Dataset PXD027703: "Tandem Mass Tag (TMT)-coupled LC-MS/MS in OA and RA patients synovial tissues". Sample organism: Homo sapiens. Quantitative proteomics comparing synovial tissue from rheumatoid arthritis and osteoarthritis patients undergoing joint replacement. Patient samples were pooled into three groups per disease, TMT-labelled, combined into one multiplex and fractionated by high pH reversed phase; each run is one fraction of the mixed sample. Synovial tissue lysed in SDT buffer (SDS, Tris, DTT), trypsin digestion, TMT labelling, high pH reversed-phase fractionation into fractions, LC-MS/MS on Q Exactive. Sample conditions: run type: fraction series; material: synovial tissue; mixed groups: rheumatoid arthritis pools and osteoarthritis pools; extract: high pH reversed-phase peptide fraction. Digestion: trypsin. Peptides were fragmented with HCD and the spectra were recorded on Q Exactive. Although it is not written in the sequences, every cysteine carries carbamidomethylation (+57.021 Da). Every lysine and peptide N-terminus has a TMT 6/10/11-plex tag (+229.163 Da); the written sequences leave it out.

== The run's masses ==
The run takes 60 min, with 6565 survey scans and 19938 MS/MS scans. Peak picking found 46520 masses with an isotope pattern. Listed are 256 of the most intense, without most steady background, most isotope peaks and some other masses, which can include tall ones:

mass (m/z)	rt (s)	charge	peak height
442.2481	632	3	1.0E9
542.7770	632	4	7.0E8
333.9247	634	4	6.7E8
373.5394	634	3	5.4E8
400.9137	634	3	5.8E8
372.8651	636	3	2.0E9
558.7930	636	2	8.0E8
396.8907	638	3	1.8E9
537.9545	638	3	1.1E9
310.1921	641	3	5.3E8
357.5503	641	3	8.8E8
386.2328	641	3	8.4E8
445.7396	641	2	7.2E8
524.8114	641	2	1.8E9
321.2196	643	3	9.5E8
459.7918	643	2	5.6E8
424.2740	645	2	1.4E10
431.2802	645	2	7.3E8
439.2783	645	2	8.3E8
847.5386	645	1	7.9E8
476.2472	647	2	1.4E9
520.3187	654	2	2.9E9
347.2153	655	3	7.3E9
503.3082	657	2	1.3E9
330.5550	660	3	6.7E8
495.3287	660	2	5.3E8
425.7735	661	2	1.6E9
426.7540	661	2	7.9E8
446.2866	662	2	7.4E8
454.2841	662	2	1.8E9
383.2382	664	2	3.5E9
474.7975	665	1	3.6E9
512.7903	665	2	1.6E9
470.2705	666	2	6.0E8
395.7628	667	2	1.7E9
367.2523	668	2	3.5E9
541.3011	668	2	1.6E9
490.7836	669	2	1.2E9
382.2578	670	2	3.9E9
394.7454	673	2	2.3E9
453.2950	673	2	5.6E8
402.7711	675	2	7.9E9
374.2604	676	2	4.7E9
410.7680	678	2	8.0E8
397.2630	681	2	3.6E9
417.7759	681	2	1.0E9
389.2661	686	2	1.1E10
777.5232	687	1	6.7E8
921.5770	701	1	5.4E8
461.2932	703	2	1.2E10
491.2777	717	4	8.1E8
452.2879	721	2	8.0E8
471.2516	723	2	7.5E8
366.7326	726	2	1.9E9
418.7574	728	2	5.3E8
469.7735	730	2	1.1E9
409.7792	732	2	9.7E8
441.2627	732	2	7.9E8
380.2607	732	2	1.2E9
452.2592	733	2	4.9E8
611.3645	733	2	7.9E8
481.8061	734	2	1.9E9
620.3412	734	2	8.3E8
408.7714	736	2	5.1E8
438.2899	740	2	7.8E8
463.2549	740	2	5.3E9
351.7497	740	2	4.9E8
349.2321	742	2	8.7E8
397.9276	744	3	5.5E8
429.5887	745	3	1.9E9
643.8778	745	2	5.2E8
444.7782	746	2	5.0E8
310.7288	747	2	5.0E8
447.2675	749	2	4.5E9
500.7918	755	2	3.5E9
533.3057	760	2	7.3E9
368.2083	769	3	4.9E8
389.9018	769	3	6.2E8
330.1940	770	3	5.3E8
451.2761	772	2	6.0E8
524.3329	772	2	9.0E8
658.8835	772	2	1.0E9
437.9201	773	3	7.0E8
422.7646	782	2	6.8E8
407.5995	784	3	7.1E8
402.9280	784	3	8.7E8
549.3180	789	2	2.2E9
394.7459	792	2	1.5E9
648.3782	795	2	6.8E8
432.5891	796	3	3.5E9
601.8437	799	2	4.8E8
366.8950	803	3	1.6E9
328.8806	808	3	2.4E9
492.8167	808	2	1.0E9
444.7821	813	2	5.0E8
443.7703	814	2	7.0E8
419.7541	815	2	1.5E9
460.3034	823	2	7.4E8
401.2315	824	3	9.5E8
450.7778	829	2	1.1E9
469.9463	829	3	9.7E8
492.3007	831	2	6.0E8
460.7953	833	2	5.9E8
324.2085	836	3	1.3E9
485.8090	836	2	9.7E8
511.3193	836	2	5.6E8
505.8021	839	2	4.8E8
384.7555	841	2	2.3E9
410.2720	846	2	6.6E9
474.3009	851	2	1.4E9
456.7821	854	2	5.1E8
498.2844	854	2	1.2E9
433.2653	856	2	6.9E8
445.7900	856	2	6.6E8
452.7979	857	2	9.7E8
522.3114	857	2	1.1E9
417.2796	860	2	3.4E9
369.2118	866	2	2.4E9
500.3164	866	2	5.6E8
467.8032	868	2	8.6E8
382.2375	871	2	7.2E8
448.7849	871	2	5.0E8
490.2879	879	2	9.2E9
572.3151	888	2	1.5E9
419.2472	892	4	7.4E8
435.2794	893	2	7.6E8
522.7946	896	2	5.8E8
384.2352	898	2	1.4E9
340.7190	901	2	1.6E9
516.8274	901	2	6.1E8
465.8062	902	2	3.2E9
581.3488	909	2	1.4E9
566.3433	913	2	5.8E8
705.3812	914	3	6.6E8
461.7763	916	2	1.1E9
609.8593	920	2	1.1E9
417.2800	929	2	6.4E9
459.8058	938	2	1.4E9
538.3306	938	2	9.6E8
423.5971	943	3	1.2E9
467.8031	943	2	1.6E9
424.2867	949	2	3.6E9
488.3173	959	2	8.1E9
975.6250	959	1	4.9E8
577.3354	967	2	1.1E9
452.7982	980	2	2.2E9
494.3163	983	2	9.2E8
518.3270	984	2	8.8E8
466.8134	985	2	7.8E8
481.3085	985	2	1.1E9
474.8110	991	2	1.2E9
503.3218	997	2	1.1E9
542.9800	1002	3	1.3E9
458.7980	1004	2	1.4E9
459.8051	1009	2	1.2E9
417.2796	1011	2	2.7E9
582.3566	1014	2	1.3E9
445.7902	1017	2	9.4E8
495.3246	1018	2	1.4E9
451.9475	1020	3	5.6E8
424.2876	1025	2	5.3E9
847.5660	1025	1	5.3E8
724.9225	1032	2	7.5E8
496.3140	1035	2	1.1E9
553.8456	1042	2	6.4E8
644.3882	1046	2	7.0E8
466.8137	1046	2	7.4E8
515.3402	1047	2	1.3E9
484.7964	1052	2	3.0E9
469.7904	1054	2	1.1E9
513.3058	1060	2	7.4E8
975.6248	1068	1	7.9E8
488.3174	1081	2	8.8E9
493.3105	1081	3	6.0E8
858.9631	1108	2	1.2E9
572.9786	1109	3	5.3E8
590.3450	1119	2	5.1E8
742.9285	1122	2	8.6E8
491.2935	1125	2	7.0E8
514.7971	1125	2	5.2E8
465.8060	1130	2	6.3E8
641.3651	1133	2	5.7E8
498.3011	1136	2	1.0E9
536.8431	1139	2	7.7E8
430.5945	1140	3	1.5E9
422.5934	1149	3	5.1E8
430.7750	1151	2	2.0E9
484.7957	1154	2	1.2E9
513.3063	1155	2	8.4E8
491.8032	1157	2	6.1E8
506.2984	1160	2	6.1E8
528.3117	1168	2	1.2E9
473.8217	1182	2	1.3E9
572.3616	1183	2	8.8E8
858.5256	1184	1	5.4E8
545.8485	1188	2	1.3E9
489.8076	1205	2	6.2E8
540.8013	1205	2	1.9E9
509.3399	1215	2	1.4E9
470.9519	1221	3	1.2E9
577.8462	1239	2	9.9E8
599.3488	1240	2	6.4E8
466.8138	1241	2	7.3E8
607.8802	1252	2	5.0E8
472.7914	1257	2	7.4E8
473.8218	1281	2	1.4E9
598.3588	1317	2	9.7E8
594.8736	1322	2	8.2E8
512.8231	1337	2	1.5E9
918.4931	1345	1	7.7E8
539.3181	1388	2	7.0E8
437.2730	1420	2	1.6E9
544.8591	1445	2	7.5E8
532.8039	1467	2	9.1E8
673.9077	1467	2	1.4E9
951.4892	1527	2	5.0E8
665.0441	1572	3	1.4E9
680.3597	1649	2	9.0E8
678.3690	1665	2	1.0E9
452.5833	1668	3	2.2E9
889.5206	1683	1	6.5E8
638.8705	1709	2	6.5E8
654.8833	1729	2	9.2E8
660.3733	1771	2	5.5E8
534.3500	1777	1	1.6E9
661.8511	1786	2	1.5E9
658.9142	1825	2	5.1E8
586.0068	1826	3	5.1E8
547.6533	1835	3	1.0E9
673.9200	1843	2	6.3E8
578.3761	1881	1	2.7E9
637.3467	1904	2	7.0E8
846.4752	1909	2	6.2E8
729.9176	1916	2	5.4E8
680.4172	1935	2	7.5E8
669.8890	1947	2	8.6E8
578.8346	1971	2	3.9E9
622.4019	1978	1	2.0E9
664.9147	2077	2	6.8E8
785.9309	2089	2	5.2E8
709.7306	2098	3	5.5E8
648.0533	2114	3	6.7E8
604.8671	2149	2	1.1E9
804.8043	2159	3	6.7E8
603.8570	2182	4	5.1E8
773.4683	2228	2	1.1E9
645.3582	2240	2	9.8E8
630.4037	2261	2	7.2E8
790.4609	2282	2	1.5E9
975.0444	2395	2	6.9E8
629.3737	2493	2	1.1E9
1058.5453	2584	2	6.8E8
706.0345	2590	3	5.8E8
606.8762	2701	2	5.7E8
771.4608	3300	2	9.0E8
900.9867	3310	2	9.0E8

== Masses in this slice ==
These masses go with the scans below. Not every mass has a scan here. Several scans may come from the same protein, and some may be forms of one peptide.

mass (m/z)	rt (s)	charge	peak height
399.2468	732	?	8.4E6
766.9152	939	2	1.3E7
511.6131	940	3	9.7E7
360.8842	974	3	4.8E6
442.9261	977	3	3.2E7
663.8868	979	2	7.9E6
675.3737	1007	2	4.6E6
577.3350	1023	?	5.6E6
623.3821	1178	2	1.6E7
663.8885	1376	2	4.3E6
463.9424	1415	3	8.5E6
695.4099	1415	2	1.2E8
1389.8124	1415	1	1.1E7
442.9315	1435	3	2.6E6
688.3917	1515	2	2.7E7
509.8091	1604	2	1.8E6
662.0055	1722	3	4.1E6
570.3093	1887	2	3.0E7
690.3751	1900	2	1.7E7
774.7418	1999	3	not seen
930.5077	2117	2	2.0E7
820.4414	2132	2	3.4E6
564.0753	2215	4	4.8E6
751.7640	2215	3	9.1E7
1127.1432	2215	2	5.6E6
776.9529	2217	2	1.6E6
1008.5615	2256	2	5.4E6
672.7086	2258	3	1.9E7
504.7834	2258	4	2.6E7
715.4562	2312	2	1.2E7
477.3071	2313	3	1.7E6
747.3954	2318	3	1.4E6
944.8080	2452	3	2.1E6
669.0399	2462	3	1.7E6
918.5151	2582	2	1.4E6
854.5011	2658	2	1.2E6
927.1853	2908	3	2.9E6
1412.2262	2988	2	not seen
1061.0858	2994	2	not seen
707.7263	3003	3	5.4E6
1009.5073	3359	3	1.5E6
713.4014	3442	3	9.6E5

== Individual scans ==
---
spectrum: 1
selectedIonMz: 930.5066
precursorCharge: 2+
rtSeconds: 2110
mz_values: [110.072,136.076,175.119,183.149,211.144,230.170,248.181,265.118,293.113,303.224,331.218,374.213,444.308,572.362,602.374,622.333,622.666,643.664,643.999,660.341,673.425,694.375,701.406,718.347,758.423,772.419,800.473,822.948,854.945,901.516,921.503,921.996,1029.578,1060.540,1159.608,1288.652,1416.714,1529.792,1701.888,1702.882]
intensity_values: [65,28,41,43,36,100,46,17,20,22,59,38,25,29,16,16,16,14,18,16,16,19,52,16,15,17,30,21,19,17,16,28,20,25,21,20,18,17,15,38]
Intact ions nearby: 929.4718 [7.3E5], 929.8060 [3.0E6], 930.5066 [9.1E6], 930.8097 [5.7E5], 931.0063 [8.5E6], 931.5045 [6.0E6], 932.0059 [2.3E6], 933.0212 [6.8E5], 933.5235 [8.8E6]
Match: TLQEVTQLSQEAQR (99%)
Protein: Trifunctional enzyme subunit alpha, mitochondrial (HADHA, P40939)
Matched peaks: 175.119 y1 +R, 374.213 y3 +AQ, 718.347 y6 +SQE, 1060.540 y9 +TQL, 1159.608 y10 +V, 1288.652 y11 +E, 1416.714 y12 +Q, 1529.792 y13 +L, 331.218 b1 +T, 572.362 b3 +LQ, 701.406 b4 +E, 800.473 b5 +V, 901.516 b6 +T, 1029.578 b7 +Q, 303.224 a1, 921.503 precursor-H2O++, 921.996 precursor-NH3++, 230.170 tag ion

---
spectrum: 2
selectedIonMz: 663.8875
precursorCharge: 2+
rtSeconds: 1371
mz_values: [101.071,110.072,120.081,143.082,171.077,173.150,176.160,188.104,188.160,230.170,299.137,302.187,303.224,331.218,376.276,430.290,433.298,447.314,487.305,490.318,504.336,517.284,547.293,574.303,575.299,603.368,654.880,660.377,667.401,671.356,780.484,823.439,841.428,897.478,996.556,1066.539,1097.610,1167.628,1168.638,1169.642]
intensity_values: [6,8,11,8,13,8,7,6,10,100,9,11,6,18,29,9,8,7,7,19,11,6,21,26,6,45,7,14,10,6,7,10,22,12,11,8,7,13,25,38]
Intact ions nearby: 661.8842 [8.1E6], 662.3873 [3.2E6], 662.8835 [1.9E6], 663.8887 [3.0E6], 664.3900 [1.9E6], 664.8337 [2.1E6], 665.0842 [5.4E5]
Match: TSELYQK (99%)
Protein: Putative phospholipase B-like 2 (PLBD2, Q8NHP8)
Matched peaks: 376.276 y1 +K, 504.336 y2 +Q, 667.401 y3 +Y, 780.484 y4 +L, 996.556 y6 +SE, 331.218 b1 +T, 547.293 b3 +SE, 660.377 b4 +L, 823.439 b5 +Y, 487.305 y2-NH3, 303.224 a1, 654.880 precursor-H2O++, 101.071 imm. Q, 230.170 tag ion

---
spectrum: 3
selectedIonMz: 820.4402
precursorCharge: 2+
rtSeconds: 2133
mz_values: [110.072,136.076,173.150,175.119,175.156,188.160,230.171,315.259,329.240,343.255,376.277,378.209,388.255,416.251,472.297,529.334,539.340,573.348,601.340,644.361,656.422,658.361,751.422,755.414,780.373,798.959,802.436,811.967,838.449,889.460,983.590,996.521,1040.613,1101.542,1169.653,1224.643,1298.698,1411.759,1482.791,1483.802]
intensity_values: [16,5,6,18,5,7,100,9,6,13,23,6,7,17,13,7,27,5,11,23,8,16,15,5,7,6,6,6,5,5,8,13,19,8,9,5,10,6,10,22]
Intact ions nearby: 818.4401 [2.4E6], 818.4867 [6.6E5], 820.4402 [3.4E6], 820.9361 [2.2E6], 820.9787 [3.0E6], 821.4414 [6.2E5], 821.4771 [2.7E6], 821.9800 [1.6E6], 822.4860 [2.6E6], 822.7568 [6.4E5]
Match: WLDGTSPDYK (99%)
Protein: Collectin-12 (COLEC12, Q5KU26)
Matched peaks: 376.277 y1 +K, 539.340 y2 +Y, 751.422 y4 +PD, 838.449 y5 +S, 996.521 y7 +GT, 1224.643 y9 +LD, 416.251 b1 +W, 529.334 b2 +L, 644.361 b3 +D, 802.436 b5 +GT, 889.460 b6 +S, 1101.542 b8 +PD, 388.255 a1, 136.076 imm. Y, 230.171 tag ion
Probable second peptide in the scan: LEEGPPVTTVLTR (2+), giving 175.119 y1, 472.297 b2, 601.340 b3, 658.361 b4, 755.414 b5, 983.590 y9, 1040.613 y10, 1169.653 y11, 1298.698 y12

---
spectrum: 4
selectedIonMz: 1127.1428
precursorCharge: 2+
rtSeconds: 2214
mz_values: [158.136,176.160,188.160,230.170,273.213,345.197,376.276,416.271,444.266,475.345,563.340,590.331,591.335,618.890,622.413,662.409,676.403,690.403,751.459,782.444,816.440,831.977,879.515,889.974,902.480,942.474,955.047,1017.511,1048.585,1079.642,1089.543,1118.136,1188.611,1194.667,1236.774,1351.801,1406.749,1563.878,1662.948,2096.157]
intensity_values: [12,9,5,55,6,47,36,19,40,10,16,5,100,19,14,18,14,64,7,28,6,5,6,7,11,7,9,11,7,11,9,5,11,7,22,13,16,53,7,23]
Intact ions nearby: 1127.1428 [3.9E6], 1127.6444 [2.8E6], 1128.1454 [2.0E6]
Match: DVFVPDDKQEFVK (99%)
Protein: Myosin-7 (MYH7, P12883)
Matched peaks: 376.276 y1 +K, 475.345 y2 +V, 622.413 y3 +F, 751.459 y4 +E, 879.515 y5 +Q, 1236.774 y6 +K, 618.890 y6++, 1351.801 y7 +D, 676.403 y7++, 1563.878 y9 +PD, 782.444 y9++, 1662.948 y10 +V, 831.977 y10++, 955.047 y12++ +VF, 345.197 b1 +D, 444.266 b2 +V, 591.335 b3 +F, 690.403 b4 +V, 902.480 b6 +PD, 1017.511 b7 +D, 816.440 b10++ +KQE, 889.974 b11++ +F, 416.271 a2, 563.340 a3, 662.409 a4, 1118.136 precursor-H2O++, 942.474 internal PDDKQE, 230.170 tag ion

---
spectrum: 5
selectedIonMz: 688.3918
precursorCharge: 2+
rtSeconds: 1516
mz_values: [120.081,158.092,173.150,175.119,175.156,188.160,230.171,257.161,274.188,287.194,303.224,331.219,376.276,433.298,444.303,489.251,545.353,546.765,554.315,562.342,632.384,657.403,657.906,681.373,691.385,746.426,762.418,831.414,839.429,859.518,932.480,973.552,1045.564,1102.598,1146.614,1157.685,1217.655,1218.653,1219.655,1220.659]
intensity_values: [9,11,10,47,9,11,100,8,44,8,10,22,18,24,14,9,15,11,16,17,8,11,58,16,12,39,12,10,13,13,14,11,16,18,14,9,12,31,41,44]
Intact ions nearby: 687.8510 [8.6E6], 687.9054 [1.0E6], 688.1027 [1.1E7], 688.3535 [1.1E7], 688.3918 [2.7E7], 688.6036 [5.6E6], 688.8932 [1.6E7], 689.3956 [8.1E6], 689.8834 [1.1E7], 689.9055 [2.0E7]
Match: TLTSNLNEVR (99%)
Protein: Collectin-12 (COLEC12, Q5KU26)
Matched peaks: 175.119 y1 +R, 274.188 y2 +V, 932.480 y8, 1045.564 y9 +L, 331.219 b1 +T, 444.303 b2 +L, 545.353 b3 +T, 632.384 b4 +S, 746.426 b5 +N, 859.518 b6 +L, 973.552 b7 +N, 1102.598 b8 +E, 158.092 y1-NH3, 257.161 y2-NH3, 303.224 a1, 230.171 tag ion

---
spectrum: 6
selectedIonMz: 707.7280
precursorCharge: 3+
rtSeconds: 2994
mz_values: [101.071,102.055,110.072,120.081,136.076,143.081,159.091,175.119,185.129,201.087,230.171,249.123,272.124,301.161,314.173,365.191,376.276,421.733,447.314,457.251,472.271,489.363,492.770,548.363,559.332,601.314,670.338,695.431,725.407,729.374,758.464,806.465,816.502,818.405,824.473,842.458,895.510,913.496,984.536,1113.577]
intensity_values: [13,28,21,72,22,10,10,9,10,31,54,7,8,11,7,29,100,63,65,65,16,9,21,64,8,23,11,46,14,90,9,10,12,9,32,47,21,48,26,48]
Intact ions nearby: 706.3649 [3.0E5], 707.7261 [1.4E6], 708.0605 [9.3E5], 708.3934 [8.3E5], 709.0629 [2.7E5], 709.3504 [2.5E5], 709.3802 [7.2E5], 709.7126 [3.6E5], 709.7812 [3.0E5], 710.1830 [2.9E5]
Match: NQEQLAAELAEFTAK (99%)
Protein: Radixin (RDX, P35241)
Matched peaks: 376.276 y1 +K, 447.314 y2 +A, 548.363 y3 +T, 695.431 y4 +F, 824.473 y5 +E, 895.510 y6 +A, 472.271 b2 +NQ, 601.314 b3 +E, 729.374 b4 +Q, 842.458 b5 +L, 913.496 b6 +A, 984.536 b7 +A, 1113.577 b8 +E, 806.465 y5-H2O, 143.081 internal AA, 185.129 internal LA, 201.087 internal AE, 249.123 internal FT, 272.124 internal AAE, 314.173 internal AEL, 101.071 imm. Q, 102.055 imm. E, 120.081 imm. F, 230.171 tag ion

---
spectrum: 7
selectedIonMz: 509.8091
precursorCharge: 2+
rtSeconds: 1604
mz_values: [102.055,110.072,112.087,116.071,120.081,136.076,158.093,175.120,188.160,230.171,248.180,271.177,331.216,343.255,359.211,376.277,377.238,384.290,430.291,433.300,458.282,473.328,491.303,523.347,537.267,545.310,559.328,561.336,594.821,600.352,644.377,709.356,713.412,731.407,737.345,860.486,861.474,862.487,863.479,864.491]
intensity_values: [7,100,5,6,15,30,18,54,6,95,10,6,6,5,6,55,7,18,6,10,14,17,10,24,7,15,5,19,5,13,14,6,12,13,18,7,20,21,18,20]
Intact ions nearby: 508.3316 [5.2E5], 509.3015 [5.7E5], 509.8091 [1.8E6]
Match: LDSVSLR (99%)
Protein: Collectin-12 (COLEC12, Q5KU26)
Matched peaks: 175.120 y1 +R, 561.336 y5, 343.255 b1 +L, 458.282 b2 +D, 545.310 b3 +S, 644.377 b4 +V, 731.407 b5 +S, 158.093 y1-NH3, 271.177 y2-NH3, 713.412 b5-H2O, 430.291 a2, 112.087 imm. R-NH3, 230.171 tag ion

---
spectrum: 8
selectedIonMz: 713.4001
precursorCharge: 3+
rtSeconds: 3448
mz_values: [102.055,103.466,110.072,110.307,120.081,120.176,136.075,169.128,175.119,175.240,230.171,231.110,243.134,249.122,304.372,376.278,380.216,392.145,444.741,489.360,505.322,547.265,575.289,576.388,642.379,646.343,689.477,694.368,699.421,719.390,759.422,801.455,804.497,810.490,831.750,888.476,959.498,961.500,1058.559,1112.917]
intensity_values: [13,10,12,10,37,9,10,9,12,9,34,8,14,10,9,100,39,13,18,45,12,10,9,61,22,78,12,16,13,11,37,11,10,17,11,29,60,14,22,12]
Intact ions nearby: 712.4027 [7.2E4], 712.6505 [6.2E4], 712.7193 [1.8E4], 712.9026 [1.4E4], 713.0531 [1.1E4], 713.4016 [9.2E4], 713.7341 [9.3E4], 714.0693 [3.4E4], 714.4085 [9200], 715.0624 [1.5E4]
Match: ADMVIEAVFEDLSLK (99%)
Protein: Trifunctional enzyme subunit alpha, mitochondrial (HADHA, P40939)
Matched peaks: 376.278 y1 +K, 489.360 y2 +L, 576.388 y3 +S, 689.477 y4 +L, 804.497 y5 +D, 547.265 b3 +ADM, 646.343 b4 +V, 759.422 b5 +I, 888.476 b6 +E, 959.498 b7 +A, 1058.559 b8 +V, 243.134 internal IE, 392.145 internal FED, 102.055 imm. E, 120.081 imm. F, 230.171 tag ion

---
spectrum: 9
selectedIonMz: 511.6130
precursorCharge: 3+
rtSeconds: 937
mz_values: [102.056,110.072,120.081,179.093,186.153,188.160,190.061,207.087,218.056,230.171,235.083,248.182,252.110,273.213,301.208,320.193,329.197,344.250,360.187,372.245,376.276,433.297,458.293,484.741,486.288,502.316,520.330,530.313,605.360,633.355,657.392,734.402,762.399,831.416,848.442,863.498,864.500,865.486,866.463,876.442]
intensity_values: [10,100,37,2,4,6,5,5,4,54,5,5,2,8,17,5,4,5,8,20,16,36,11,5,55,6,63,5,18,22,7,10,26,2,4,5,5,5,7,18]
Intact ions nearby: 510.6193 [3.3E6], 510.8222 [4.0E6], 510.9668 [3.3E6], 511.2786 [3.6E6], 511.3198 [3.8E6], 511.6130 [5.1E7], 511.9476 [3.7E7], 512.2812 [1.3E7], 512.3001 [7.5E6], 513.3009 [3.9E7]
Match: AANFENHSGK (99%)
Protein: Vinculin (VCL, P18206)
Matched peaks: 376.276 y1 +K, 433.297 y2 +G, 520.330 y3 +S, 657.392 y4 +H, 329.197 y4++, 301.208 b1 +A, 372.245 b2 +A, 486.288 b3 +N, 633.355 b4 +F, 762.399 b5 +E, 876.442 b6 +N, 502.316 y3-H2O, 320.193 y4-H2O++, 273.213 a1, 344.250 a2, 458.293 a3, 605.360 a4, 734.402 a5, 848.442 a6, 252.110 internal NH, 102.056 imm. E, 110.072 imm. H, 120.081 imm. F, 230.171 tag ion

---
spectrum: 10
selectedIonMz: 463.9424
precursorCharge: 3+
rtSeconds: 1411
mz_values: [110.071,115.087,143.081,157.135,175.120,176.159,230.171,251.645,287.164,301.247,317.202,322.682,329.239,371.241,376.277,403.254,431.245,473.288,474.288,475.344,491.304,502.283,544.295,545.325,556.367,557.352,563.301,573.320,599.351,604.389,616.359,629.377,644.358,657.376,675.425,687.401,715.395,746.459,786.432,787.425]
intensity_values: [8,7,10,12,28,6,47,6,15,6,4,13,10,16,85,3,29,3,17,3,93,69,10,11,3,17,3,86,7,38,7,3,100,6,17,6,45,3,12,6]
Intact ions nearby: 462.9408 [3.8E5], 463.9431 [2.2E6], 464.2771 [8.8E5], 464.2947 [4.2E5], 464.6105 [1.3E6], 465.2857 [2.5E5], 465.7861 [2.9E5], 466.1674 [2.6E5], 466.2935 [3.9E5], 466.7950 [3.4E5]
Match: SNAAAAALDK (99%)
Protein: Myosin-7 (MYH7, P12883) (or a close relative)
Matched peaks: 376.277 y1 +K, 491.304 y2 +D, 604.389 y3 +L, 675.425 y4 +A, 746.459 y5 +A, 317.202 b1 +S, 431.245 b2 +N, 502.283 b3 +A, 573.320 b4 +A, 644.358 b5 +A, 715.395 b6 +A, 786.432 b7 +A, 403.254 a2, 474.288 a3, 545.325 a4, 616.359 a5, 687.401 a6, 115.087 internal AA-CO, 143.081 internal AA, 230.171 tag ion

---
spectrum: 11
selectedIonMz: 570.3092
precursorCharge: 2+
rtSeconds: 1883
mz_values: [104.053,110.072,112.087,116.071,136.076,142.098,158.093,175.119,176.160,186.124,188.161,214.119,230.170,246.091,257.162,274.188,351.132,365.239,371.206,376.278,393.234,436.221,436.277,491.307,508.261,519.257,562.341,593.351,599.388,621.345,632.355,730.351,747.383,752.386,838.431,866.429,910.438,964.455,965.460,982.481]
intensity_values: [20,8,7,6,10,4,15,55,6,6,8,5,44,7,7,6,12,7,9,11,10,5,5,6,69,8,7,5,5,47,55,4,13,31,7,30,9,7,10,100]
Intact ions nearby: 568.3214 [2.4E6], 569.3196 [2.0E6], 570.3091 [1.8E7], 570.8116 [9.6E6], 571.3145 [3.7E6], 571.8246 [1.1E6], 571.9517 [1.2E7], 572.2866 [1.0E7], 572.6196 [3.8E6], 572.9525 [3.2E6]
Match: YDIMNVR (99%)
Protein: Isoform 4 of Troponin T, fast skeletal muscle (TNNT3, P45378-4)
Matched peaks: 175.119 y1 +R, 274.188 y2 +V, 632.355 y5 +IMN, 747.383 y6 +D, 393.234 b1 +Y, 508.261 b2 +D, 621.345 b3 +I, 752.386 b4 +M, 866.429 b5 +N, 158.093 y1-NH3, 257.162 y2-NH3, 371.206 y3-NH3, 730.351 y6-NH3, 365.239 a1, 593.351 a3, 838.431 a5, 186.124 internal NV-CO, 214.119 internal NV, 246.091 internal MN, 104.053 imm. M, 112.087 imm. R-NH3, 136.076 imm. Y, 230.170 tag ion

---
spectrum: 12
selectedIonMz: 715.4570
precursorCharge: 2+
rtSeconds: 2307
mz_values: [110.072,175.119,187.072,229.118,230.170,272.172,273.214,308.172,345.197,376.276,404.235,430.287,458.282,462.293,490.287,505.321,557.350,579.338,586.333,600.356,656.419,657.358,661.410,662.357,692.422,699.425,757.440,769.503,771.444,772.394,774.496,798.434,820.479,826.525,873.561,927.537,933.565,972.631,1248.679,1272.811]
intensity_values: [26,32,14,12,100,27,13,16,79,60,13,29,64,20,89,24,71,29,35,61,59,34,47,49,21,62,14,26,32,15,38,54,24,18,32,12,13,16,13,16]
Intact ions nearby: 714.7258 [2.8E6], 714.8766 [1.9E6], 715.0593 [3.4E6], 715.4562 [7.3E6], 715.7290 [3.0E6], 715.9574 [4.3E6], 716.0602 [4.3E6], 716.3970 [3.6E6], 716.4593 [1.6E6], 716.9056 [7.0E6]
Match: DIVVLGVEK (99%)
Protein: Proteasome subunit alpha type-7 (PSMA7, O14818)
Matched peaks: 376.276 y1 +K, 505.321 y2 +E, 661.410 y4 +GV, 774.496 y5 +L, 873.561 y6 +V, 972.631 y7 +V, 345.197 b1 +D, 458.282 b2 +I, 557.350 b3 +V, 656.419 b4 +V, 769.503 b5 +L, 826.525 b6 +G, 430.287 a2, 229.118 internal VE, 230.170 tag ion
Probable second peptide in the scan: SSPVVIDASTAIDAPSNLR (3+), giving 175.119 y1, 404.235 b2, 586.333 y5, 600.356 b4, 699.425 b5, 772.394 y7, 927.537 b7

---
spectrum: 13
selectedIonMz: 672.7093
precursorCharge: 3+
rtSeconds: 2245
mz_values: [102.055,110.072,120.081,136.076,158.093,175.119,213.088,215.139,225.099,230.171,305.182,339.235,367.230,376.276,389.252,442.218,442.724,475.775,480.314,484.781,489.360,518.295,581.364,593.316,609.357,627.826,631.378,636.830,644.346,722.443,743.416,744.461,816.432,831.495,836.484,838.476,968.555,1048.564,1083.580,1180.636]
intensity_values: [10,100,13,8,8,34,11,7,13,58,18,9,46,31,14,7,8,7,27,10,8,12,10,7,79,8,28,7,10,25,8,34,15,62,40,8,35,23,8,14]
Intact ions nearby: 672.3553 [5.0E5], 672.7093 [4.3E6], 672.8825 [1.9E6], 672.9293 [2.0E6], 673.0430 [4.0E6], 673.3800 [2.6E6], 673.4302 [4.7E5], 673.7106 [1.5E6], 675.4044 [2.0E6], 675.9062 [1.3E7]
Match: HLEINPDHSIIETLR (99%)
Protein: Heat shock protein HSP 90-alpha (HSP90AA1, P07900)
Matched peaks: 175.119 y1 +R, 389.252 y3 +TL, 518.295 y4 +E, 631.378 y5 +I, 744.461 y6 +I, 831.495 y7 +S, 968.555 y8 +H, 484.781 y8++, 1083.580 y9 +D, 1180.636 y10 +P, 367.230 b1 +H, 480.314 b2 +L, 609.357 b3 +E, 305.182 b3++, 722.443 b4 +I, 836.484 b5 +N, 1048.564 b7 +PD, 593.316 b8++ +H, 636.830 b9++ +S, 158.093 y1-NH3, 475.775 y8-H2O++, 627.826 b9-H2O++, 339.235 a1, 581.364 a3, 213.088 internal PD, 215.139 internal TL, 225.099 internal HS, 102.055 imm. E, 110.072 imm. H, 230.171 tag ion

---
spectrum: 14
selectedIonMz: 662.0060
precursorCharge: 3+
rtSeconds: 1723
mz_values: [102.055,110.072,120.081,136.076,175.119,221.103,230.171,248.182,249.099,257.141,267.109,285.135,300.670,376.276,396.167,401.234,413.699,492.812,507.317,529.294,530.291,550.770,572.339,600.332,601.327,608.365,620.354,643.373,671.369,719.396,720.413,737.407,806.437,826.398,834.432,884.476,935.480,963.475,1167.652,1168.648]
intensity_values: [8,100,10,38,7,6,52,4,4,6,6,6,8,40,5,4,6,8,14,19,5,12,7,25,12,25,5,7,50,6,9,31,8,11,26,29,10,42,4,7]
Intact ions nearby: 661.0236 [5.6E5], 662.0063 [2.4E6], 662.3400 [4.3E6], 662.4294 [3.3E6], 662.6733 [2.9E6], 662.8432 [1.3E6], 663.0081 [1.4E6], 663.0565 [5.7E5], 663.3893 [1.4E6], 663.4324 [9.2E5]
Match: GNQAAYEHFETMK (99%)
Protein: Vinculin (VCL, P18206)
Matched peaks: 376.276 y1 +K, 507.317 y2 +M, 608.365 y3 +T, 737.407 y4 +E, 884.476 y5 +F, 401.234 b2 +GN, 529.294 b3 +Q, 600.332 b4 +A, 671.369 b5 +A, 834.432 b6 +Y, 963.475 b7 +E, 550.770 b8++ +H, 719.396 y4-H2O, 572.339 a4, 643.373 a5, 806.437 a6, 935.480 a7, 249.099 internal EH-H2O, 257.141 internal HF-CO, 267.109 internal EH, 285.135 internal HF, 102.055 imm. E, 110.072 imm. H, 120.081 imm. F, 136.076 imm. Y, 230.171 tag ion

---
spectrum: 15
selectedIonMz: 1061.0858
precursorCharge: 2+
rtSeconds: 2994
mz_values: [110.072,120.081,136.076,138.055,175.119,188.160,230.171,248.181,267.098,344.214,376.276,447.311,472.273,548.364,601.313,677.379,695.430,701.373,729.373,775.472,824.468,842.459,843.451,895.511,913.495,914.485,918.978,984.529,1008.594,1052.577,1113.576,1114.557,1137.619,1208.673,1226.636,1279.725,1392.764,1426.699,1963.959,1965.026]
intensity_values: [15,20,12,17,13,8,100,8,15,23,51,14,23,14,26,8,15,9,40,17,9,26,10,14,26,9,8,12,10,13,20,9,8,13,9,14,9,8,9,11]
The same neutral mass as scan 6, in a different charge state and at about the same time. The peaks in common include scan 6's b7, b8, y1, y2, y3, y4, y5 and y6.
Match: NQEQLAAELAEFTAK (99%)
Protein: Radixin (RDX, P35241)
Matched peaks: 376.276 y1 +K, 447.311 y2 +A, 548.364 y3 +T, 695.430 y4 +F, 824.468 y5 +E, 895.511 y6 +A, 1008.594 y7 +L, 1208.673 y9 +AE, 1279.725 y10 +A, 344.214 b1 +N, 472.273 b2 +Q, 601.313 b3 +E, 729.373 b4 +Q, 842.459 b5 +L, 913.495 b6 +A, 984.529 b7 +A, 1113.576 b8 +E, 1052.577 precursor-NH3++, 120.081 imm. F, 230.171 tag ion

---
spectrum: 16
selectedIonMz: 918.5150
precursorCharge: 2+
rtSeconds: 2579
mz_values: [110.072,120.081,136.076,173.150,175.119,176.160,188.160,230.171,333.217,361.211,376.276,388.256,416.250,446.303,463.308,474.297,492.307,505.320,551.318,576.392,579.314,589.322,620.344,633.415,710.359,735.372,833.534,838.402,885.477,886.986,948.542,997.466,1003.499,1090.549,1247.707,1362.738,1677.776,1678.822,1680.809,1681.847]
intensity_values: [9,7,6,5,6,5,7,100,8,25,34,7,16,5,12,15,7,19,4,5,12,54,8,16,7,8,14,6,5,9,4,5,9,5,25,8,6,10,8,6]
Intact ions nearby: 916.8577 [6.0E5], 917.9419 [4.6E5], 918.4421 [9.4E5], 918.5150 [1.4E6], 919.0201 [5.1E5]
Match: MLN(+0.98)GLEDSIGLSK (99%)
Protein: Leucine-rich PPR motif-containing protein, mitochondrial (LRPPRC, P42704)
Matched peaks: 376.276 y1 +K, 463.308 y2 +S, 576.392 y3 +L, 633.415 y4 +G, 833.534 y6 +SI, 1247.707 y10, 1362.738 y11 +N(+0.98), 361.211 b1 +M, 474.297 b2 +L, 589.322 b3 +N(+0.98), 1003.499 b7, 333.217 a1, 446.303 a2, 230.171 tag ion

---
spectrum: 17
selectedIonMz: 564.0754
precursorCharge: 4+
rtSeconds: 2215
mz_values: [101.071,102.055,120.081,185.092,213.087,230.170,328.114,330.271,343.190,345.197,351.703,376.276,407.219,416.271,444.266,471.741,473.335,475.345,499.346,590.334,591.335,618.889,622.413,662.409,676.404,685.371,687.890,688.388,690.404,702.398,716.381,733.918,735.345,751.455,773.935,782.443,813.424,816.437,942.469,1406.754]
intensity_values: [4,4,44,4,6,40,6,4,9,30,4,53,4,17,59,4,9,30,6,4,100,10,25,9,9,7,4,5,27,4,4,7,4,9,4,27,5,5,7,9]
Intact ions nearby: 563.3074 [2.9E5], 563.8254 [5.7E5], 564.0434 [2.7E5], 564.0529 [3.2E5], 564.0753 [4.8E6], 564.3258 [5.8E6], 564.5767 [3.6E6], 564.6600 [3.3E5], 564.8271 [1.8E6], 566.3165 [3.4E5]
The same neutral mass as scan 4, in a different charge state and at about the same time. Shared peaks include that scan's b10++, y1, y2, y3, y4, y6++, y7++ and y9++.
Match: DVFVPDDKQEFVK (99%)
Protein: Myosin-7 (MYH7, P12883)
Matched peaks: 376.276 y1 +K, 475.345 y2 +V, 622.413 y3 +F, 751.455 y4 +E, 618.889 y6++ +KQ, 676.404 y7++ +D, 733.918 y8++ +D, 782.443 y9++ +P, 345.197 b1 +D, 444.266 b2 +V, 591.335 b3 +F, 690.404 b4 +V, 687.890 b8++, 816.437 b10++ +QE, 773.935 y9-NH3++, 416.271 a2, 662.409 a4, 185.092 internal PD-CO, 213.087 internal PD, 328.114 internal PDD, 685.371 internal PDDK, 716.381 internal DDKQ, 942.469 internal PDDKQE, 101.071 imm. Q, 102.055 imm. E, 120.081 imm. F, 230.170 tag ion, 688.388 b8++ isotope

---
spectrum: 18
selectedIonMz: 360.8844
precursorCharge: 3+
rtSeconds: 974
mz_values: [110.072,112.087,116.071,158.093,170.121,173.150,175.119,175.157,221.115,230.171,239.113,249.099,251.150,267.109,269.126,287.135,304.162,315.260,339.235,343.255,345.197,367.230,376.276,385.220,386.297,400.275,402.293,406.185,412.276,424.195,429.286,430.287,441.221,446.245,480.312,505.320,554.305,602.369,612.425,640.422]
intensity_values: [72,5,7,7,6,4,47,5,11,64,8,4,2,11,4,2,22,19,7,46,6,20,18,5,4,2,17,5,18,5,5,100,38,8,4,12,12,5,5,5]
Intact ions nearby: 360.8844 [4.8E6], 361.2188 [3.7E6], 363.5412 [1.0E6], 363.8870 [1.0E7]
Match: LSPLHER (99%)
Protein: Proteasome subunit beta type-9 (PSMB9, P28065)
Matched peaks: 175.119 y1 +R, 304.162 y2 +E, 441.221 y3 +H, 221.115 y3++, 554.305 y4 +L, 343.255 b1 +L, 430.287 b2 +S, 640.422 b4 +PL, 158.093 y1-NH3, 287.135 y2-NH3, 424.195 y3-NH3, 412.276 b2-H2O, 315.260 a1, 402.293 a2, 612.425 a4, 239.113 internal HE-CO, 249.099 internal HE-H2O, 251.150 internal LH, 267.109 internal HE, 110.072 imm. H, 112.087 imm. R-NH3, 230.171 tag ion

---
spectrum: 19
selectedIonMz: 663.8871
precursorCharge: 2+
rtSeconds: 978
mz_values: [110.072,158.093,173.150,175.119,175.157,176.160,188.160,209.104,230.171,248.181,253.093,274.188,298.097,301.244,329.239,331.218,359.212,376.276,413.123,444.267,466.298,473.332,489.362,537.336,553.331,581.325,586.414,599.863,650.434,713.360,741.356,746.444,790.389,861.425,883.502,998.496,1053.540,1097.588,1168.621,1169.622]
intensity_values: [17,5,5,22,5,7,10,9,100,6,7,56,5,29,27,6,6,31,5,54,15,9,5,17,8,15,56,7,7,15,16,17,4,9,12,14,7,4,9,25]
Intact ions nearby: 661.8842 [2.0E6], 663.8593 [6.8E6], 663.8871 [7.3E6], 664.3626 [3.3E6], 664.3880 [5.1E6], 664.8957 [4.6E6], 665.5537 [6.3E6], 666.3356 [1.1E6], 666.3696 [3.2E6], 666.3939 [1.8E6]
Match: VDHCPIK (99%)
Protein: Peptidyl-prolyl cis-trans isomerase FKBP2 (FKBP2, P26885)
Matched peaks: 376.276 y1 +K, 489.362 y2 +I, 586.414 y3 +P, 746.444 y4 +C, 883.502 y5 +H, 329.239 b1 +V, 444.267 b2 +D, 581.325 b3 +H, 741.356 b4 +C, 301.244 a1, 553.331 a3, 713.360 a4, 253.093 internal DH, 298.097 internal HC, 413.123 internal DHC, 110.072 imm. H, 230.171 tag ion

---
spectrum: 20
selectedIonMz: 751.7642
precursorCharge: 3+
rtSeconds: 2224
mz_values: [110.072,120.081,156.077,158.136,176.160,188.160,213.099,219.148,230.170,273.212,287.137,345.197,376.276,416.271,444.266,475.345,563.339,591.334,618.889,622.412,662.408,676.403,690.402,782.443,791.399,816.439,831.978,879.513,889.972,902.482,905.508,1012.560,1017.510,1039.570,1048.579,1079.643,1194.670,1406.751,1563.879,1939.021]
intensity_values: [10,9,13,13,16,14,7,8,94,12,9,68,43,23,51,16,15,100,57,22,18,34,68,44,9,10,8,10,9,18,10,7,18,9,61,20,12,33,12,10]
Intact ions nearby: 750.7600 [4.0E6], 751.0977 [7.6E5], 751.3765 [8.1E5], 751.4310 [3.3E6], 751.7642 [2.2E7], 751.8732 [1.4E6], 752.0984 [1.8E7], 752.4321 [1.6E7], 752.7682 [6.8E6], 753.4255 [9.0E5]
Same neutral mass as scan 4, in a different charge state and at about the same time. Recurring here: scan 4's y2, y3, y5, y6++, y7++, y9, y9++ and y10++.
Match: DVFVPDDKQEFVK (99%)
Protein: Myosin-7 (MYH7, P12883)
Matched peaks: 376.276 y1 +K, 475.345 y2 +V, 622.412 y3 +F, 879.513 y5 +QE, 618.889 y6++ +K, 676.403 y7++ +D, 1563.879 y9 +PD, 782.443 y9++, 831.978 y10++ +V, 905.508 y11++ +F, 345.197 b1 +D, 444.266 b2 +V, 591.334 b3 +F, 690.402 b4 +V, 902.482 b6 +PD, 1017.510 b7 +D, 816.439 b10++ +KQE, 889.972 b11++ +F, 416.271 a2, 563.339 a3, 662.408 a4, 120.081 imm. F, 230.170 tag ion

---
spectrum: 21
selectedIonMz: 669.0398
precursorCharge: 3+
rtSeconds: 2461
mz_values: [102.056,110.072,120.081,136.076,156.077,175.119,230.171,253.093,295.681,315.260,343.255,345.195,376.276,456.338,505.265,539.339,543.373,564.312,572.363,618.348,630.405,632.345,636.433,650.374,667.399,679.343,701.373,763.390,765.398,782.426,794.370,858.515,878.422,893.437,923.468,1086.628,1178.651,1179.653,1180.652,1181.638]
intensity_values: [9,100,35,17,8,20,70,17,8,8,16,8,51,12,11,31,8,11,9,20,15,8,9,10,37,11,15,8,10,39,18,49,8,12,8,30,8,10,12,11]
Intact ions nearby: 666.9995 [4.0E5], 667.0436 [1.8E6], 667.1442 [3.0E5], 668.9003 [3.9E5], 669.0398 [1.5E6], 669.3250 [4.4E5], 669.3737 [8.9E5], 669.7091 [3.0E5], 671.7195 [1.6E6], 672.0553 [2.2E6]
Match: LLSSLDIDHN(+0.98)QYK (99%)
Protein: Myosin-7 (MYH7, P12883) (or a close relative)
Matched peaks: 376.276 y1 +K, 539.339 y2 +Y, 667.399 y3 +Q, 782.426 y4 +N(+0.98), 343.255 b1 +L, 456.338 b2 +L, 543.373 b3 +S, 630.405 b4 +S, 858.515 b6 +LD, 1086.628 b8 +ID, 650.374 y3-NH3, 765.398 y4-NH3, 315.260 a1, 253.093 internal DH, 110.072 imm. H, 136.076 imm. Y, 230.171 tag ion

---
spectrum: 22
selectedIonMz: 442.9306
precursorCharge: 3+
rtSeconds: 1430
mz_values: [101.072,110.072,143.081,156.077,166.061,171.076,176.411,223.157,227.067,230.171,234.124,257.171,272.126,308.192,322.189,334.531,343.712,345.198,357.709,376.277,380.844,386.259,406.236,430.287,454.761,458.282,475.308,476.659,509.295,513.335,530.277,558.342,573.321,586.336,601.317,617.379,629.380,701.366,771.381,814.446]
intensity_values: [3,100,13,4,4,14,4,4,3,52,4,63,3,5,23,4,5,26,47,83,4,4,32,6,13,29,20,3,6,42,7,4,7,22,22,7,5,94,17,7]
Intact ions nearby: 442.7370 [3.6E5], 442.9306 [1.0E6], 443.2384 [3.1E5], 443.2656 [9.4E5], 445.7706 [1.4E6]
Match: DLQDLHK (99%)
Protein: Collectin-12 (COLEC12, Q5KU26)
Matched peaks: 376.277 y1 +K, 513.335 y2 +H, 257.171 y2++, 345.198 b1 +D, 458.282 b2 +L, 586.336 b3 +Q, 701.366 b4 +D, 814.446 b5 +L, 430.287 a2, 558.342 a3, 101.072 imm. Q, 110.072 imm. H, 230.171 tag ion

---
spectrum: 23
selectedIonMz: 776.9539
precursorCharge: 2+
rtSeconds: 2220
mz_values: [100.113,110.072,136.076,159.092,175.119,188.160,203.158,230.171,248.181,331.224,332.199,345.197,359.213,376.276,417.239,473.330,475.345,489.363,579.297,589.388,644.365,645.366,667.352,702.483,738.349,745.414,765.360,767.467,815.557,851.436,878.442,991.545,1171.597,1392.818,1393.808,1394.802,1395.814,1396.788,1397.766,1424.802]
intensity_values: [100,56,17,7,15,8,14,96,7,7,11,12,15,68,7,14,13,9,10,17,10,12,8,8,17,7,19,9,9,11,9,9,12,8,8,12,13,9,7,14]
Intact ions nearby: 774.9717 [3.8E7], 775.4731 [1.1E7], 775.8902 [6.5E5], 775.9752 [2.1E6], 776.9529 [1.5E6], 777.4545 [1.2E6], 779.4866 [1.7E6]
Match: THYGYINVK (90%)
Protein: Alpha-N-acetylgalactosaminide alpha-2,6-sialyltransferase 3 (ST6GALNAC3, Q8NDV1)
Matched peaks: 376.276 y1 +K, 475.345 y2 +V, 589.388 y3 +N, 702.483 y4 +I, 331.224 b1 +T, 851.436 b5, 110.072 imm. H, 136.076 imm. Y, 230.171 tag ion

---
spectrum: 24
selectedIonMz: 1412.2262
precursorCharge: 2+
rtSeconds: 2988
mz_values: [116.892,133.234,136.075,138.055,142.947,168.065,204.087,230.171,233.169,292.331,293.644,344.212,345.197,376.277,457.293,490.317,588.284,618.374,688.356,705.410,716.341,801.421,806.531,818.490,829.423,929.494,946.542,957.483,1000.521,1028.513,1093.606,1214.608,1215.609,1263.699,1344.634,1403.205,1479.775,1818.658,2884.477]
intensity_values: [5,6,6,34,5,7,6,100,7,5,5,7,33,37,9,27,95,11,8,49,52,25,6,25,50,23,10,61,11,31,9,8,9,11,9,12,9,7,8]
Match: DQDQLQAWESEGLFQISQNK via the M+1 peak (99%)
Protein: UDP-N-acetylhexosamine pyrophosphorylase (UAP1, Q16222)
Matched peaks: 376.277 y1 +K, 490.317 y2 +N, 618.374 y3 +Q, 705.410 y4 +S, 818.490 y5 +I, 946.542 y6 +Q, 1093.606 y7 +F, 1479.775 y11, 345.197 b1 +D, 588.284 b3 +QD, 716.341 b4 +Q, 829.423 b5 +L, 957.483 b6 +Q, 1028.513 b7 +A, 1214.608 b8 +W, 1000.521 a7, 1403.205 precursor-NH3++, 230.171 tag ion, 1215.609 b8 isotope

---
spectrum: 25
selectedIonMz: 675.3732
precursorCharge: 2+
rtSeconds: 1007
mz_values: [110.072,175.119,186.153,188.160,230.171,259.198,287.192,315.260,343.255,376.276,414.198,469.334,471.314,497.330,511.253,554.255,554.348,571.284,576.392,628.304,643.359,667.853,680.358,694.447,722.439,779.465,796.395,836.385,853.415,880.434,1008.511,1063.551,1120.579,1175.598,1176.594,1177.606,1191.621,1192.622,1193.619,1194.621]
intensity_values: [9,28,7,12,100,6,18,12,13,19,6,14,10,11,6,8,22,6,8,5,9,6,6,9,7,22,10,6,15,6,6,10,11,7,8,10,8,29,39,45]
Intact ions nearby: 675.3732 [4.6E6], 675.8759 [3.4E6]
Match: GPIGPAGPP(+15.99)GER (65%) / none of these (35%)
Protein: Collectin-12 (COLEC12, Q5KU26), if the peptide is right
Matched peaks: 175.119 y1 +R, 571.284 y5, 628.304 y6 +G, 796.395 y8 +PA, 853.415 y9 +G, 1063.551 y11 +PI, 287.192 b1 +G, 497.330 b3 +PI, 554.348 b4 +G, 722.439 b6 +PA, 779.465 b7 +G, 554.255 y5-NH3, 836.385 y9-NH3, 259.198 a1, 469.334 a3, 694.447 a6, 230.171 tag ion

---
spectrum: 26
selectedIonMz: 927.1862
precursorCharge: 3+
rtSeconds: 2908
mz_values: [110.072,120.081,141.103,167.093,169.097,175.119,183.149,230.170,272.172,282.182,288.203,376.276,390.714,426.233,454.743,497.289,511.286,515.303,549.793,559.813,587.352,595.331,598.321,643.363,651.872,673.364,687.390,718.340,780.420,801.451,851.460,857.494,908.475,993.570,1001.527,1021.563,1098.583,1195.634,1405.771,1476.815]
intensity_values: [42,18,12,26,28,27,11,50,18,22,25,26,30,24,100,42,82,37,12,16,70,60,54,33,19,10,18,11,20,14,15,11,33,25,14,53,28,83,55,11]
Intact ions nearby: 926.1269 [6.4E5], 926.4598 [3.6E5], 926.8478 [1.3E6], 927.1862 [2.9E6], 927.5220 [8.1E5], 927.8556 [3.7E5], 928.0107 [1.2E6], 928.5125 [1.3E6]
Match: LGDQHAGLPALAPIPPAEVDGLEIR via the M+1 peak (99%)
Protein: Thrombospondin-3 (THBS3, P49746)
Matched peaks: 175.119 y1 +R, 288.203 y2 +I, 587.352 y5 +GLE, 801.451 y7 +VD, 1001.527 y9 +AE, 1098.583 y10 +P, 549.793 y10++, 1195.634 y11 +P, 598.321 y11++, 1405.771 y13 +PI, 1476.815 y14 +A, 515.303 b3 +LGD, 643.363 b4 +Q, 780.420 b5 +H, 390.714 b5++, 851.460 b6 +A, 426.233 b6++, 908.475 b7 +G, 454.743 b7++, 1021.563 b8 +L, 511.286 b8++, 559.813 b9++ +P, 595.331 b10++ +A, 651.872 b11++ +L, 687.390 b12++ +A, 497.289 b3-H2O, 993.570 a8, 141.103 internal PA-CO, 169.097 internal PA, 282.182 internal LPA, 110.072 imm. H, 230.170 tag ion

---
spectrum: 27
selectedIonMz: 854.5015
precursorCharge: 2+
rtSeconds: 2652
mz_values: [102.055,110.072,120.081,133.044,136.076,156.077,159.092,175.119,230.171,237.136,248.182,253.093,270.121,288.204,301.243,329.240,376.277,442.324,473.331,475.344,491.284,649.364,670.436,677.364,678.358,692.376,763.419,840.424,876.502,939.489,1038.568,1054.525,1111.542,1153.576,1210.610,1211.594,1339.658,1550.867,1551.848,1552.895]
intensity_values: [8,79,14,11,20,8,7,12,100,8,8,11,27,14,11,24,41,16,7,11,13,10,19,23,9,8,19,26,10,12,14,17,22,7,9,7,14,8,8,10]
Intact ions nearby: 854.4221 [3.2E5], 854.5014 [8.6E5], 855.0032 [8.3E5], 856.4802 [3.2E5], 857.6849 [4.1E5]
Match: VLLDGETFEVK (99%)
Protein: Methanethiol oxidase (SELENBP1, Q13228)
Matched peaks: 376.277 y1 +K, 475.344 y2 +V, 1038.568 y7, 329.240 b1 +V, 442.324 b2 +L, 670.436 b4 +LD, 301.243 a1, 102.055 imm. E, 120.081 imm. F, 230.171 tag ion

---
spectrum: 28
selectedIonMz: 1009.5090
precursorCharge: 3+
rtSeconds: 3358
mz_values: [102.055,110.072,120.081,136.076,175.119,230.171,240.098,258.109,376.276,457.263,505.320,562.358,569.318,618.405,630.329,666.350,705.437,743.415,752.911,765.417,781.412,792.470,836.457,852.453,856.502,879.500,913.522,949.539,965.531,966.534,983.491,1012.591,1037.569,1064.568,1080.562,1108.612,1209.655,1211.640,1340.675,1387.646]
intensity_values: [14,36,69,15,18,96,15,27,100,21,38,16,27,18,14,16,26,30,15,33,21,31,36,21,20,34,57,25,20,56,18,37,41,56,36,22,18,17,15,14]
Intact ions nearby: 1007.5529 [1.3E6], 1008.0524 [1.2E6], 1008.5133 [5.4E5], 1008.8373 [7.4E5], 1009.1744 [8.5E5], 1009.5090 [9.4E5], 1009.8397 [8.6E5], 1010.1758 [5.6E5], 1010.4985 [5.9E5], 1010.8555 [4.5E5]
Match: DPTSLLGVLQAEADSTSEGLEDAVHSR (90%)
Protein: Inverted formin-2 (INF2, Q27J81)
Matched peaks: 175.119 y1 +R, 569.318 y5, 983.491 y9, 1387.646 y13, 630.329 b4, 743.415 b5 +L, 856.502 b6 +L, 913.522 b7 +G, 1012.591 b8 +V, 102.055 imm. E, 110.072 imm. H, 230.171 tag ion

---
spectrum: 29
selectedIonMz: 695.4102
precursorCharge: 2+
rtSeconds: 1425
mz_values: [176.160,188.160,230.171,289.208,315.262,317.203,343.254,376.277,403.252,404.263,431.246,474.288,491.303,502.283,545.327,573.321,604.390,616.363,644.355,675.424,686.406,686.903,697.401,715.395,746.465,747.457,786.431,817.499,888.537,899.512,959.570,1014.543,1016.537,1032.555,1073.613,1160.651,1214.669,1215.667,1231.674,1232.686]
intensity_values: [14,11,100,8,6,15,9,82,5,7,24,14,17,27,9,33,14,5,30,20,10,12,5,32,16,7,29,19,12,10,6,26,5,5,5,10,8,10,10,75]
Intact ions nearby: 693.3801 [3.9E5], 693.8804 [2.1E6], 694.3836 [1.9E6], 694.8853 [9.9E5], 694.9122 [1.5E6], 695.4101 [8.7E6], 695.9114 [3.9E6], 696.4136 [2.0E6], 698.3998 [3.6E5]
Same neutral mass as scan 10, in a different charge state and at about the same time. Shared peaks include scan 10's b5, b6, b7, y1, y2, y3, y4 and y5.
Match: SNAAAAALDK (99%)
Protein: Myosin-7 (MYH7, P12883) (or a close relative)
Matched peaks: 376.277 y1 +K, 491.303 y2 +D, 604.390 y3 +L, 675.424 y4 +A, 746.465 y5 +A, 817.499 y6 +A, 888.537 y7 +A, 959.570 y8 +A, 1073.613 y9 +N, 317.203 b1 +S, 431.246 b2 +N, 502.283 b3 +A, 573.321 b4 +A, 644.355 b5 +A, 715.395 b6 +A, 786.431 b7 +A, 899.512 b8 +L, 1014.543 b9 +D, 289.208 a1, 403.252 a2, 474.288 a3, 545.327 a4, 616.363 a5, 686.406 precursor-H2O++, 686.903 precursor-NH3++, 230.171 tag ion

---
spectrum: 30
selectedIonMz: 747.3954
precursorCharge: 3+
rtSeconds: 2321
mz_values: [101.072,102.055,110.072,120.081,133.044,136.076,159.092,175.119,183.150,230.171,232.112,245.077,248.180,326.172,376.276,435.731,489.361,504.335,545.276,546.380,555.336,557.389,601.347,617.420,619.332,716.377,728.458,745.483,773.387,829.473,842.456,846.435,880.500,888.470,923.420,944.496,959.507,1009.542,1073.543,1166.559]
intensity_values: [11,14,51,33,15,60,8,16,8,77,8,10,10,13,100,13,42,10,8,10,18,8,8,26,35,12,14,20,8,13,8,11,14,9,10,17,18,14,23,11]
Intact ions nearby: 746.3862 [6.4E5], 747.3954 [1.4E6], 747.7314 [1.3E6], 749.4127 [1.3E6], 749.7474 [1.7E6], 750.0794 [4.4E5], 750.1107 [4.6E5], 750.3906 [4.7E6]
Match: M(+15.99)IEPIDEYCVQQLK (99%)
Protein: Heat shock protein HSP 90-alpha (HSP90AA1, P07900)
Matched peaks: 376.276 y1 +K, 489.361 y2 +L, 617.420 y3 +Q, 745.483 y4 +Q, 619.332 b3 +M(+15.99)IE, 716.377 b4 +P, 829.473 b5 +I, 944.496 b6 +D, 1073.543 b7 +E, 728.458 y4-NH3, 555.336 b3-CH4SO, 880.500 b6-CH4SO, 1009.542 b7-CH4SO, 245.077 internal DE, 326.172 internal PID, 101.072 imm. Q, 102.055 imm. E, 133.044 imm. C(cam), 136.076 imm. Y, 230.171 tag ion

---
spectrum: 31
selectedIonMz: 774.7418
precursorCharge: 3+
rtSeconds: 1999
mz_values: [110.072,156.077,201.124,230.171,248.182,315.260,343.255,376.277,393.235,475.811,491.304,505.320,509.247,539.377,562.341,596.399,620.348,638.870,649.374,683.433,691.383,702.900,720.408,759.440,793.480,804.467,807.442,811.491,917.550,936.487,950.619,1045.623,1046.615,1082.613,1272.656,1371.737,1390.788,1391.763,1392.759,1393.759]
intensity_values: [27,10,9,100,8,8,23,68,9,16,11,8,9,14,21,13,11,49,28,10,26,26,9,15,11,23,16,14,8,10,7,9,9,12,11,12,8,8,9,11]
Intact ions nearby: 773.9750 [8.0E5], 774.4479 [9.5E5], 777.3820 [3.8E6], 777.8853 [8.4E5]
Match: unidentified
Some peaks fit a peptide that may have been co-isolated: LPVGSQCSVDLESASGEK (3+), giving 376.277 y1, 505.320 y2, 539.377 b3, 562.341 y3, 596.399 b4, 649.374 y4, 683.433 b5, 720.408 y5, 807.442 y6, 811.491 b6, 936.487 y7

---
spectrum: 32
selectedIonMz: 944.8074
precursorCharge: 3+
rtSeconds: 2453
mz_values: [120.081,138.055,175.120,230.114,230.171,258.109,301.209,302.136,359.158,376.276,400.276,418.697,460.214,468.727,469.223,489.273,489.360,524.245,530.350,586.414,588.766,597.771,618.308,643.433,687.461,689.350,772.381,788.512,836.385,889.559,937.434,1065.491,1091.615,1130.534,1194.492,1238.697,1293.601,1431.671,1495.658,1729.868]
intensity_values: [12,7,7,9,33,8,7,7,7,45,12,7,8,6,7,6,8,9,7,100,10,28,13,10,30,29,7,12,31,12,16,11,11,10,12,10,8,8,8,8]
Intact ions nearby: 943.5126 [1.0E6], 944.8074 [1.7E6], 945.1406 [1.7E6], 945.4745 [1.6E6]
Match: MQEAM(+15.99)TQEVSDVFSDTTTPIK (99%)
Protein: Vinculin (VCL, P18206)
Matched peaks: 376.276 y1 +K, 489.360 y2 +I, 586.414 y3 +P, 687.461 y4 +T, 788.512 y5 +T, 889.559 y6 +T, 1091.615 y8 +SD, 489.273 b2 +MQ, 618.308 b3 +E, 689.350 b4 +A, 836.385 b5 +M(+15.99), 937.434 b6 +T, 1065.491 b7 +Q, 1293.601 b9 +EV, 1495.658 b11 +SD, 1130.534 b8-CH4SO, 1431.671 b11-CH4SO, 230.114 internal TQ, 258.109 internal QE, 302.136 internal VSD, 359.158 internal TQE, 120.081 imm. F, 230.171 tag ion

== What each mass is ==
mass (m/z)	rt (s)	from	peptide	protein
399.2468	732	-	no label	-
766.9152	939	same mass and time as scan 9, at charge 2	AANFENHSGK	VCL
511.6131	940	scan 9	AANFENHSGK	VCL
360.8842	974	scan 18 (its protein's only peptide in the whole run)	LSPLHER	PSMB9 (rests on one peptide)
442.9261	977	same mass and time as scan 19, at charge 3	VDHCPIK	FKBP2
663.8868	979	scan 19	VDHCPIK	FKBP2
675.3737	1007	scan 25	GPIGPAGPP(+15.99)GER (uncertain)	COLEC12, if the peptide is right
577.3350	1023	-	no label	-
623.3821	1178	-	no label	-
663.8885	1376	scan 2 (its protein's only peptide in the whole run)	TSELYQK	PLBD2 (rests on one peptide)
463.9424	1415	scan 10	SNAAAAALDK	MYH7 (or a close relative)
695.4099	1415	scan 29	SNAAAAALDK	MYH7 (or a close relative)
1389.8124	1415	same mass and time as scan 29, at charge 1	SNAAAAALDK	MYH7 (or a close relative)
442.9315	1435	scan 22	DLQDLHK	COLEC12
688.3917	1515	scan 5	TLTSNLNEVR	COLEC12
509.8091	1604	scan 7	LDSVSLR	COLEC12
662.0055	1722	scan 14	GNQAAYEHFETMK	VCL
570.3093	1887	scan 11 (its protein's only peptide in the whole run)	YDIMNVR	TNNT3 (rests on one peptide)
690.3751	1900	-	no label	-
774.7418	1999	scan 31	no label	-
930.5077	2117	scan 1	TLQEVTQLSQEAQR	HADHA
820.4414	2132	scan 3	WLDGTSPDYK	COLEC12
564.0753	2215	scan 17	DVFVPDDKQEFVK	MYH7
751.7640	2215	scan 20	DVFVPDDKQEFVK	MYH7
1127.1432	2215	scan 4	DVFVPDDKQEFVK	MYH7
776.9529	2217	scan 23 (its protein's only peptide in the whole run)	THYGYINVK	ST6GALNAC3 (rests on one peptide)
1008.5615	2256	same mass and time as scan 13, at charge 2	HLEINPDHSIIETLR	HSP90AA1
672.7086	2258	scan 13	HLEINPDHSIIETLR	HSP90AA1
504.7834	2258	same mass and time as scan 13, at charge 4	HLEINPDHSIIETLR	HSP90AA1
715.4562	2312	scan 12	DIVVLGVEK	PSMA7
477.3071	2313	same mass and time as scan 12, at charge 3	DIVVLGVEK	PSMA7
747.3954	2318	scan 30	M(+15.99)IEPIDEYCVQQLK	HSP90AA1
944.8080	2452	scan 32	MQEAM(+15.99)TQEVSDVFSDTTTPIK	VCL
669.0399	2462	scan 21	LLSSLDIDHN(+0.98)QYK	MYH7 (or a close relative)
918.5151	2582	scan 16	MLN(+0.98)GLEDSIGLSK	LRPPRC
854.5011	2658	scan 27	VLLDGETFEVK	SELENBP1
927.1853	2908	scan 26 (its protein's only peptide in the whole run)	LGDQHAGLPALAPIPPAEVDGLEIR via the M+1 peak	THBS3 (rests on one peptide)
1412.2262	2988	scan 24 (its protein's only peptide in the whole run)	DQDQLQAWESEGLFQISQNK via the M+1 peak	UAP1 (rests on one peptide)
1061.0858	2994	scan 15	NQEQLAAELAEFTAK	RDX
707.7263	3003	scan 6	NQEQLAAELAEFTAK	RDX
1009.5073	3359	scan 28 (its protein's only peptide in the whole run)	DPTSLLGVLQAEADSTSEGLEDAVHSR	INF2 (rests on one peptide)
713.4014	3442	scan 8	ADMVIEAVFEDLSLK	HADHA

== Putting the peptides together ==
- Scans 1 and 8: 2 peptides of Trifunctional enzyme subunit alpha, mitochondrial (HADHA, P40939). These scans cover residues 112-125 and 441-455 of its 763 residues.
- Scans 3, 5, 7 and 22: 4 peptides of Collectin-12 (COLEC12, Q5KU26). These scans cover residues 313-319, 359-368, 394-400 and 679-688 of its 742 residues. Scan 25 may belong here too.
- Scans 4, 10, 17, 20, 21 and 29: 3 peptides of Myosin-7 (MYH7, P12883). These scans cover residues 36-48, 745-757 and 1435-1444 of its 1935 residues. 2 of the peptides could also come from a close relative.
- Scans 9, 14 and 32: 3 peptides of Vinculin (VCL, P18206). These scans cover residues 587-607, 630-639 and 687-699 of its 1134 residues.
- Scans 13 and 30: 2 peptides of Heat shock protein HSP 90-alpha (HSP90AA1, P07900). These scans cover residues 521-534 and 633-647 of its 732 residues.